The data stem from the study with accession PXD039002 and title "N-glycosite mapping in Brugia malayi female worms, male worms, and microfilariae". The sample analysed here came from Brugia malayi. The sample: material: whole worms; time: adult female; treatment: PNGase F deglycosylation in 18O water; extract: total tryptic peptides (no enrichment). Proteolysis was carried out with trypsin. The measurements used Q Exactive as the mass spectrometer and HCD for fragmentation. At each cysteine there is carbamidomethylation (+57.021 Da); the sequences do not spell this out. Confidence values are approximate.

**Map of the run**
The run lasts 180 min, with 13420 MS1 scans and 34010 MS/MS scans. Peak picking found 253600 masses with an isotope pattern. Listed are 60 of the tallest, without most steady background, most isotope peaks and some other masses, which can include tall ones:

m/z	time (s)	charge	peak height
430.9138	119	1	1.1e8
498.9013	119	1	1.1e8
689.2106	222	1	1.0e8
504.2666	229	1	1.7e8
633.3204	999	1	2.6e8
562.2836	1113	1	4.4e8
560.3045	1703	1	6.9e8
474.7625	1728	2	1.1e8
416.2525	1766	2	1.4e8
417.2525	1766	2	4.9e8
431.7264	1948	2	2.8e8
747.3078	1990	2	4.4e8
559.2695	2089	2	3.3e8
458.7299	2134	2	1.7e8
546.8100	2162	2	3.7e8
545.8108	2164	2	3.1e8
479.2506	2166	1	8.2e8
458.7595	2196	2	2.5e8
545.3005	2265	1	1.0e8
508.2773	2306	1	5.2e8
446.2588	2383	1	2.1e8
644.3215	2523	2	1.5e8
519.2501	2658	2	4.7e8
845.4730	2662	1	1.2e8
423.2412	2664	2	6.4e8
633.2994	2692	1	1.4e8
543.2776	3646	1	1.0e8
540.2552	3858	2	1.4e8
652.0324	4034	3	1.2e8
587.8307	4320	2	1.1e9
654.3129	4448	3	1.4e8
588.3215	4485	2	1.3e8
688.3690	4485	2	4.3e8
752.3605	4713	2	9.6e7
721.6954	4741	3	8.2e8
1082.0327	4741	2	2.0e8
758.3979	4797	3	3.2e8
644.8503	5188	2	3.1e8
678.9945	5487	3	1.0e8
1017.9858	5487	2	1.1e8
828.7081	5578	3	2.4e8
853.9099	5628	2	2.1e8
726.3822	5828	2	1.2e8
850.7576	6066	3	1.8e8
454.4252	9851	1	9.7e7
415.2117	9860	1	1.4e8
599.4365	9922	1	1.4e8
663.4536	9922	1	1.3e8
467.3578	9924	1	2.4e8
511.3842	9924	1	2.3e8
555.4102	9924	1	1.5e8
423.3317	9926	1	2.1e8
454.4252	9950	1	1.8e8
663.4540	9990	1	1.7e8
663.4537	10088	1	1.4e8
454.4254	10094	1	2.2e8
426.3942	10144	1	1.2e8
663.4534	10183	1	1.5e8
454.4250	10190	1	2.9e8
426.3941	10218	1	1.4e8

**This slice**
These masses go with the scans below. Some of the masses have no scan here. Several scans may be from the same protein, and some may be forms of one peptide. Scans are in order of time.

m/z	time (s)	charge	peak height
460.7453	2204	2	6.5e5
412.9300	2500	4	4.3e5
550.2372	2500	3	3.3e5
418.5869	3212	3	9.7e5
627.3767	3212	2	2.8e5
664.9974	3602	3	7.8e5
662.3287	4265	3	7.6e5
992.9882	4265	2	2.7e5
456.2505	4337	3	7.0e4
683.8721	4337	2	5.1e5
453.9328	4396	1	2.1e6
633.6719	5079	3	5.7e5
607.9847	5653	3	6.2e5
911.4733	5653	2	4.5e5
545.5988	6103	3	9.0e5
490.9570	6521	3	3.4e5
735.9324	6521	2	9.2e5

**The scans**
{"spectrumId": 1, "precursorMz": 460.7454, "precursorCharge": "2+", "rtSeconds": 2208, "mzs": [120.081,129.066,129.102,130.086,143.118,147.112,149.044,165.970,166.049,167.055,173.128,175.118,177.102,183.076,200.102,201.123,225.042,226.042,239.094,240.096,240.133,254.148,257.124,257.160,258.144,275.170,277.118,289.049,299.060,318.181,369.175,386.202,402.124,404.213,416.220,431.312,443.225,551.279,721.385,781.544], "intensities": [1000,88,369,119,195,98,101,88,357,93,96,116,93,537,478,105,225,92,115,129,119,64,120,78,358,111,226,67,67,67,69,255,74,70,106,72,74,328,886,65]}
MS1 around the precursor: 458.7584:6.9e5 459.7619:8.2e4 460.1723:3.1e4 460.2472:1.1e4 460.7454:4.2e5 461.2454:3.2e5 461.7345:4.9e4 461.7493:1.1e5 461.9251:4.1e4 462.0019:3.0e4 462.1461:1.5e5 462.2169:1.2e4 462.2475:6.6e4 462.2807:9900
Matched peaks: y1 at 147.112, y2 at 275.170, y3 at 404.213, y4 at 551.279, y6 at 721.385, b2 at 200.102, b3 at 257.124, y1-18 at 129.102, y1-17 at 130.086, y2-18 at 257.160, y2-17 at 258.144, y3-18 at 386.202, y7-18(2+) at 416.220, b2-17 at 183.076, b3-17 at 240.096, int. FE at 277.118, int. GIF at 318.181, imm F at 120.081
First choice: AQGIFEQK (prob. 0.99)

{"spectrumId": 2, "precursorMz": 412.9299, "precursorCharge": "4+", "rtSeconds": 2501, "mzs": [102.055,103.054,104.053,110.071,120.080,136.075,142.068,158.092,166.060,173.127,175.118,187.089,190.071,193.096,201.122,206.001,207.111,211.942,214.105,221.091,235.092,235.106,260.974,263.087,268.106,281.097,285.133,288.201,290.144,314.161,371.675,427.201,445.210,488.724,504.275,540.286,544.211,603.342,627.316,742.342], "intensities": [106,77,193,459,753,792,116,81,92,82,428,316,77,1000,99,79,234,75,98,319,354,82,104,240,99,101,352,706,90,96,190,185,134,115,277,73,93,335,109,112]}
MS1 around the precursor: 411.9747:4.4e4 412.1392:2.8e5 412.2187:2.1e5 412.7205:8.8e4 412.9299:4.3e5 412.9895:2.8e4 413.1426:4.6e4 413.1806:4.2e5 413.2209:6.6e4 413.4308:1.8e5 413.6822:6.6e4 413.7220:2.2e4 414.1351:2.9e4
Matched peaks: y1 at 175.118, y2 at 290.144, y3 at 427.201, y3(2+) at 214.105, y4 at 540.286, y5 at 627.316, y5(2+) at 314.161, y6 at 742.342, y6(2+) at 371.675, y7(2+) at 445.210, y8(2+) at 488.724, b2 at 285.133, b5 at 544.211, y1-17 at 158.092, imm E at 102.055, imm H at 110.071, imm F at 120.080
First choice: FHSGDESFDSLHDR (prob. 0.99)

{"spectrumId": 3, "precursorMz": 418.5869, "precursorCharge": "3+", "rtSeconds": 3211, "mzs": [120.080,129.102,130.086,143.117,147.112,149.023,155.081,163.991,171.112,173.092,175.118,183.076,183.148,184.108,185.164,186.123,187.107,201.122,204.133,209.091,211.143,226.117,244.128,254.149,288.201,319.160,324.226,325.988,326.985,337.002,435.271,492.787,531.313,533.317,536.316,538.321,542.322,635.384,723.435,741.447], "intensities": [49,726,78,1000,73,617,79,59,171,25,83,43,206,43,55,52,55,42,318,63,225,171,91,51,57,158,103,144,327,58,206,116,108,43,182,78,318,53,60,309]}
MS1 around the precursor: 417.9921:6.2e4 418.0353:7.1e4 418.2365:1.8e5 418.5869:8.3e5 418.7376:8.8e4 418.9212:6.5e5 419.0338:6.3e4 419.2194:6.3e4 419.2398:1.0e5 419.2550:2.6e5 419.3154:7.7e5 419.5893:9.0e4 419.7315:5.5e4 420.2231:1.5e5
Matched peaks: y1 at 147.112, y2 at 204.133, y3 at 319.160, y5 at 531.313, y7 at 741.447, y8(2+) at 435.271, y9(2+) at 492.787, y10(2+) at 542.322, b2 at 171.112, b7 at 723.435, y1-18 at 129.102, y1-17 at 130.086, y2-18 at 186.123, y2-17 at 187.107, y10-18(2+) at 533.317, a2 at 143.117, int. PI-28 at 183.148, int. PI at 211.143, int. DK at 244.128, int. PII at 324.226, int. PIIVD at 538.321
First choice: GLVDKPIIVDGK (prob. 0.99)

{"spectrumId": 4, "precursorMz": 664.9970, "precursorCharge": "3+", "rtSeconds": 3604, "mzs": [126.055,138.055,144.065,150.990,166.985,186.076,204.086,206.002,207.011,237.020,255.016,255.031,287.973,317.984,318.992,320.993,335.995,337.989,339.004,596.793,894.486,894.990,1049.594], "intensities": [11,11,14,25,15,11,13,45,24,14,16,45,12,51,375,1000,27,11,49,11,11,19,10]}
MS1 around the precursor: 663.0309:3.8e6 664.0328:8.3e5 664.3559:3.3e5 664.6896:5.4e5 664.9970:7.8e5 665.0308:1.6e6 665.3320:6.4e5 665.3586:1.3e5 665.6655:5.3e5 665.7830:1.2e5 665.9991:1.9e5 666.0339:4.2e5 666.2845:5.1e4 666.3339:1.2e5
Matched peaks: y11(2+) at 596.793
First choice: VTTAIDEAPYTNSPVAESK (prob. 0.60)

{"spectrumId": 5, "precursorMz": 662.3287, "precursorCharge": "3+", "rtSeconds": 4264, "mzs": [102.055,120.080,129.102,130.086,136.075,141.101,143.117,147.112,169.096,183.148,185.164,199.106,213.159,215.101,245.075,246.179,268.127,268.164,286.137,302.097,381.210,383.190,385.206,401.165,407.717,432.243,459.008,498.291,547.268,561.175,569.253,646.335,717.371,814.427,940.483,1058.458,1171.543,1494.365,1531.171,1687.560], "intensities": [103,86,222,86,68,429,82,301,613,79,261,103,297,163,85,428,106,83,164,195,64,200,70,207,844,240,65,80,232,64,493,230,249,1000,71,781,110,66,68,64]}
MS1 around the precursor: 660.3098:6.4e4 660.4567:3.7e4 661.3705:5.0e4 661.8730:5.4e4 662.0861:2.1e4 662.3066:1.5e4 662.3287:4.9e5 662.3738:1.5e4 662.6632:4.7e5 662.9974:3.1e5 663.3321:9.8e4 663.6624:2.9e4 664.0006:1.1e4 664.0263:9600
Matched peaks: y1 at 147.112, y2 at 246.179, y4 at 432.243, y5 at 547.268, y6 at 646.335, y7 at 717.371, y8 at 814.427, y8(2+) at 407.717, b5 at 498.291, b10 at 1058.458, b11 at 1171.543, y1-18 at 129.102, y1-17 at 130.086, b4-18 at 381.210, a2 at 183.148, int. PA-28 at 141.101, int. PA at 169.096, int. PT at 199.106, int. VD at 215.101, int. DE at 245.075, int. PTS-18 at 268.127, int. PAV at 268.164, int. PTS at 286.137, int. DAD at 302.097, int. PAVD at 383.190, int. PTSV at 385.206, int. VDAD at 401.165, int. PAVDAD at 569.253, imm E at 102.055
First choice: LPTSVNSDEDIPAVDADVK (prob. 0.99)

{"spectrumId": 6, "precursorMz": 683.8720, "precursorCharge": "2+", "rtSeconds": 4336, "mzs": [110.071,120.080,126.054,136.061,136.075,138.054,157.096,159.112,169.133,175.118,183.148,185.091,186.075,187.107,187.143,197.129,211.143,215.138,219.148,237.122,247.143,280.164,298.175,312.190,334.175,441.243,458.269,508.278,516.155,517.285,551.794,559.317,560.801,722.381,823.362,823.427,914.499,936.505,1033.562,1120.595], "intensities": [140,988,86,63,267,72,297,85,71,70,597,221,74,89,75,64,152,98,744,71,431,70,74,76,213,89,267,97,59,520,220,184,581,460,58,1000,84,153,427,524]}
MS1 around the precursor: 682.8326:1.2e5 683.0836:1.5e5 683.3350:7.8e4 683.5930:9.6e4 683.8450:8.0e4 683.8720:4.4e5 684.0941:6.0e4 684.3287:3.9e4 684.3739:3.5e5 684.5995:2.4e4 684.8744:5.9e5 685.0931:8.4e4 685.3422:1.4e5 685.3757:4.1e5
Matched peaks: y1 at 175.118, y4 at 458.269, y5 at 559.317, y6 at 722.381, y7 at 823.427, y8 at 936.505, y9 at 1033.562, y9(2+) at 517.285, y10 at 1120.595, y10(2+) at 560.801, b2 at 247.143, b3 at 334.175, y4-17 at 441.243, y9-18(2+) at 508.278, y10-18(2+) at 551.794, a2 at 219.148, int. SP-28 at 157.096, int. VS-28 at 159.112, int. PV-28 at 169.133, int. PI-28 at 183.148, int. SP at 185.091, int. VS at 187.107, int. IT-28 at 187.143, int. PV at 197.129, int. PI at 211.143, int. IT at 215.138, int. SPI-18 at 280.164, int. SPI at 298.175, int. PIT at 312.190, imm F at 120.080, imm Y at 136.075
First choice: FVSPITYTPVSR (prob. 0.99)

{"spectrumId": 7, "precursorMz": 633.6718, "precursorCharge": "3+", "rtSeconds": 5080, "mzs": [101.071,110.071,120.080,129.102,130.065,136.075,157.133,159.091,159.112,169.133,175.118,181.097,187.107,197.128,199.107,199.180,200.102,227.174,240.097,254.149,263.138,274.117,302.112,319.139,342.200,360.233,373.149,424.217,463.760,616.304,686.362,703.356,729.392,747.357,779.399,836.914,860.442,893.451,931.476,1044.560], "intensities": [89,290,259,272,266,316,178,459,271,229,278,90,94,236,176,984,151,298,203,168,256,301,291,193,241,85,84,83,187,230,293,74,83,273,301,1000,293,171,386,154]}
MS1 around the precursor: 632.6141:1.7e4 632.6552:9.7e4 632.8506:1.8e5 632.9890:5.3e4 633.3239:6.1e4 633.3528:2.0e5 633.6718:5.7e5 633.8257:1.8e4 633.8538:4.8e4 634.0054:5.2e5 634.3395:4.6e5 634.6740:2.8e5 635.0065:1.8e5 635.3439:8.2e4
Matched peaks: y1 at 175.118, y3 at 360.233, y6 at 747.357, y7 at 860.442, y8 at 931.476, y9 at 1044.560, y12(2+) at 686.362, y13(2+) at 779.399, y14(2+) at 836.914, y15(2+) at 893.451, b2 at 227.174, b3 at 342.200, a2 at 199.180, int. AQ at 200.102, int. DW-28 at 274.117, int. DW at 302.112, int. DWA at 373.149, imm Q at 101.071, imm W at 159.091
First choice: LLDWAQQLAIEEEGKR (prob. 0.99)

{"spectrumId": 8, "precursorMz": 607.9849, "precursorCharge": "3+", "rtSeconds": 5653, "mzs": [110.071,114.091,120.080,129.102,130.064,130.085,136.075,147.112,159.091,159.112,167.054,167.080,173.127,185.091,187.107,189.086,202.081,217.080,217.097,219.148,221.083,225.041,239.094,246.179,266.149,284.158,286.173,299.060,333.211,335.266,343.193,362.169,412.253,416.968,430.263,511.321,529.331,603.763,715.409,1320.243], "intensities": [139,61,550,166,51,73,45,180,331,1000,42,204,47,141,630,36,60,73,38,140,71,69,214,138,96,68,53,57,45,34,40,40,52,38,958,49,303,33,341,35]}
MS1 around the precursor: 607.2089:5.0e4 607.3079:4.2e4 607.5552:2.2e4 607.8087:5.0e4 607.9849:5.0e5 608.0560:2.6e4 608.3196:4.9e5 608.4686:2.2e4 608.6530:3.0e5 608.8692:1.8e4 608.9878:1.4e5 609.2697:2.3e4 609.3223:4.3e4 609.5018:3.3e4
Matched peaks: y1 at 147.112, y2 at 246.179, y3 at 333.211, y4 at 430.263, y5 at 529.331, y6 at 715.409, b2 at 187.107, b3 at 286.173, y1-18 at 129.102, y1-17 at 130.085, y4-18 at 412.253, y5-18 at 511.321, a2 at 159.112, int. PS-18 at 167.080, int. PS at 185.091, int. DT-28 at 189.086, int. SN at 202.081, int. DT at 217.080, int. VPS-18 at 266.149, int. VPS at 284.158, int. VFD at 362.169, imm F at 120.080, imm W at 159.091
First choice: SVVFDTGSSNLWVPSVK (prob. 0.99)

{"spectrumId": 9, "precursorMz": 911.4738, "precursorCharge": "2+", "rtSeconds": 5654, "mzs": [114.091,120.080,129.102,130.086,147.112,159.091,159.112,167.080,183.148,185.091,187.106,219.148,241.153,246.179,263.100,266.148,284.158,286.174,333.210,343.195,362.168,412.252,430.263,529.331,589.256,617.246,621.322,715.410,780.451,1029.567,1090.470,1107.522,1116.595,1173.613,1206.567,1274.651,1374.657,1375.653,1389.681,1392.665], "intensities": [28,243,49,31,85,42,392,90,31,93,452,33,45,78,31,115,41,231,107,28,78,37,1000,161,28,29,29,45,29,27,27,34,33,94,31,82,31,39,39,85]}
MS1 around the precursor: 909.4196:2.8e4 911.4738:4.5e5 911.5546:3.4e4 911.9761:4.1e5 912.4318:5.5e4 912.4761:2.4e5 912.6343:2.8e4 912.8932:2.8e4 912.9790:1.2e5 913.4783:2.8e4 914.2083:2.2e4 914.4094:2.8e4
The same neutral mass as scan 8, at another charge and at about the same time. Shared peaks include that scan's b2, b3, y1, y2, y3, y4, y5 and y6.
Matched peaks: y1 at 147.112, y2 at 246.179, y3 at 333.210, y4 at 430.263, y5 at 529.331, y6 at 715.410, y9 at 1029.567, y10 at 1116.595, y11 at 1173.613, y12 at 1274.651, y13 at 1389.681, b2 at 187.106, b3 at 286.174, b11 at 1107.522, b13 at 1392.665, y1-18 at 129.102, y1-17 at 130.086, y4-18 at 412.252, b13-18 at 1374.657, b13-17 at 1375.653, a2 at 159.112, int. PS-18 at 167.080, int. PS at 185.091, int. FD at 263.100, int. VPS-18 at 266.148, int. VPS at 284.158, int. VFD at 362.168, imm F at 120.080, imm W at 159.091
First choice: SVVFDTGSSNLWVPSVK (prob. 0.99)

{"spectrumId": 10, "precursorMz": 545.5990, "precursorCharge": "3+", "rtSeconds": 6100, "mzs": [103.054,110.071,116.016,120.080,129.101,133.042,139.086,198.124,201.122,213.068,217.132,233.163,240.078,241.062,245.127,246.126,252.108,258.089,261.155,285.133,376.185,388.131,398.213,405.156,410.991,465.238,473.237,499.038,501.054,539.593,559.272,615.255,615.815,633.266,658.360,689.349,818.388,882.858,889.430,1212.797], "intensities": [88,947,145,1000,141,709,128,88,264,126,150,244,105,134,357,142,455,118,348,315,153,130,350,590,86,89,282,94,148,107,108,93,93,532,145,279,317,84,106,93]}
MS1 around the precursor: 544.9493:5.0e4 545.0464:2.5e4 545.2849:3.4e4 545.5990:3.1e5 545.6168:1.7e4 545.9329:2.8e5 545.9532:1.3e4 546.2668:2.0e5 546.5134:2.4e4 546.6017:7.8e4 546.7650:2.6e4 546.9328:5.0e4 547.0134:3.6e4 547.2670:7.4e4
Matched peaks: y2 at 261.155, y3 at 398.213, y5 at 658.360, y6 at 818.388, y7 at 889.430, y9(2+) at 559.272, y10(2+) at 615.815, y11(2+) at 689.349, b2 at 258.089, b3 at 405.156, b5 at 633.266, y1-18 at 129.101, b2-18 at 240.078, b5-18 at 615.255, a1 at 133.042, prec-18(3+) at 539.593, int. PF-28 at 217.132, int. PF at 245.127, int. HN at 252.108, int. FH at 285.133, int. FLD at 376.185, int. PFLD at 473.237, imm H at 110.071, imm F at 120.080
First choice: CPFLDIACLFHNK (prob. 0.99)

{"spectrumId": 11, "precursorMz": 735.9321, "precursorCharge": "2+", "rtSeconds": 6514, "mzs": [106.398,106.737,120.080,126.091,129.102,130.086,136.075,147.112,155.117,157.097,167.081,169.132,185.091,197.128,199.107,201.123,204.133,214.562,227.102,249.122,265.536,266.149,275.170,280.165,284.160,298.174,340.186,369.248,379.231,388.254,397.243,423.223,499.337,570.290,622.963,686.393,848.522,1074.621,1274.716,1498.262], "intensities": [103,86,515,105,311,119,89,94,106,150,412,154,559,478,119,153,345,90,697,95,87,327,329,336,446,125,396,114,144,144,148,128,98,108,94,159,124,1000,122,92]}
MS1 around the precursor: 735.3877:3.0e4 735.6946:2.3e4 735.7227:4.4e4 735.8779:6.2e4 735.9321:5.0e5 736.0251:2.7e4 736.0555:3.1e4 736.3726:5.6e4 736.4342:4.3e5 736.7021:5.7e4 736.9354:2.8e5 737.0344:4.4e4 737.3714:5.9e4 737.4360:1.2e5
Matched peaks: y1 at 147.112, y2 at 204.133, y3 at 275.170, y4 at 388.254, y8 at 848.522, y10 at 1074.621, y13(2+) at 686.393, b2 at 197.128, b3 at 284.160, b4 at 397.243, y1-18 at 129.102, y1-17 at 130.086, b3-18 at 266.149, b4-18 at 379.231, a2 at 169.132, a4 at 369.248, int. PS-28 at 157.097, int. PS-18 at 167.081, int. PS at 185.091, int. PE-28 at 199.107, int. SL at 201.123, int. PE at 227.102, int. TF at 249.122, int. PSL-18 at 280.165, int. PSL at 298.174, int. LPE at 340.186, imm F at 120.080
First choice: VPSLPEITFVIAGK (prob. 0.99)

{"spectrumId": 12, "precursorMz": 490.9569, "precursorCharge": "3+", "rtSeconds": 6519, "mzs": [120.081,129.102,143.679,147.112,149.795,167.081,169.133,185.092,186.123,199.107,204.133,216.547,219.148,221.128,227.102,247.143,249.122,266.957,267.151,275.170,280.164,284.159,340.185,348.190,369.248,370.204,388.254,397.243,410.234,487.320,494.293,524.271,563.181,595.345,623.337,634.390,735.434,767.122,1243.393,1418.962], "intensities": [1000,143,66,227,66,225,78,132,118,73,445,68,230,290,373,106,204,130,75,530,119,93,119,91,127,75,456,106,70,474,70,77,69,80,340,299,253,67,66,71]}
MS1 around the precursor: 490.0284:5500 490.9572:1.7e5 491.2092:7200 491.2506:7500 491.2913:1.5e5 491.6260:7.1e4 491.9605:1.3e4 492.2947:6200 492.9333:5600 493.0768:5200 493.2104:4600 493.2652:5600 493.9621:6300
The same neutral mass as scan 11, in a different charge state and at about the same time. Shared peaks include scan 11's b3, b4, y1, y2, y3 and y4.
Matched peaks: y1 at 147.112, y2 at 204.133, y3 at 275.170, y4 at 388.254, y5 at 487.320, y6 at 634.390, y7 at 735.434, b3 at 284.159, b4 at 397.243, b5 at 494.293, b6 at 623.337, y1-18 at 129.102, y2-18 at 186.123, a2 at 169.133, a4 at 369.248, a6 at 595.345, int. PS-18 at 167.081, int. PS at 185.092, int. PE-28 at 199.107, int. FV-28 at 219.148, int. TF-28 at 221.128, int. PE at 227.102, int. FV at 247.143, int. TF at 249.122, int. LPE at 340.185, int. TFV at 348.190, int. PSLPE at 524.271, imm F at 120.081
First choice: VPSLPEITFVIAGK (prob. 0.99)

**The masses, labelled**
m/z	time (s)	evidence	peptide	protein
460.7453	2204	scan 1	AQGIFEQK	Bm2144 (A0A1P6BIF5)
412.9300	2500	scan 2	FHSGDESFDSLHDR	Bma-kars-1
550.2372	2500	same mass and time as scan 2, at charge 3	FHSGDESFDSLHDR	Bma-kars-1
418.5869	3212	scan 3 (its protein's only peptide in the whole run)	GLVDKPIIVDGK	bma-rpl-16 (rests on one peptide)
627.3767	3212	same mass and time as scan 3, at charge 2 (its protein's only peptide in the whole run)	GLVDKPIIVDGK	bma-rpl-16 (rests on one peptide)
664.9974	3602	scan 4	VTTAIDEAPYTNSPVAESK (uncertain)	Bm2144 (A0A1P6BIF5), if the peptide is right
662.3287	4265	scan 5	LPTSVNSDEDIPAVDADVK	Bm2144 (A0A1P6BIF5)
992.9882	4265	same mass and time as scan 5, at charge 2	LPTSVNSDEDIPAVDADVK	Bm2144 (A0A1P6BIF5)
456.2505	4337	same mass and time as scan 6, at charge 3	FVSPITYTPVSR	Bma-asp-4
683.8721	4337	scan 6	FVSPITYTPVSR	Bma-asp-4
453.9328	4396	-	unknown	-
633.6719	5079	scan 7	LLDWAQQLAIEEEGKR	Bm2144 (A0A1P6BIF5)
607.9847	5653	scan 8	SVVFDTGSSNLWVPSVK	Bma-asp-4
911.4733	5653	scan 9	SVVFDTGSSNLWVPSVK	Bma-asp-4
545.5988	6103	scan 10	CPFLDIACLFHNK	Bma-asp-4
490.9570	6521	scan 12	VPSLPEITFVIAGK	Bma-asp-4
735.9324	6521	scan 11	VPSLPEITFVIAGK	Bma-asp-4

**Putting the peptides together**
- Scans 1, 5 and 7: 3 peptides of Bm2144 (Bm2144, A0A1P6BIF5). These scans cover residues 27-45, 91-106 and 208-215 of its 298 residues. Scan 4 may belong here too.
- Scans 6, 8, 9, 10, 11 and 12: 4 peptides of ShTK domain containing protein (Bma-asp-4, A0A4E9FEQ9). These scans cover residues 122-151, 273-284 and 350-363 of its 461 residues.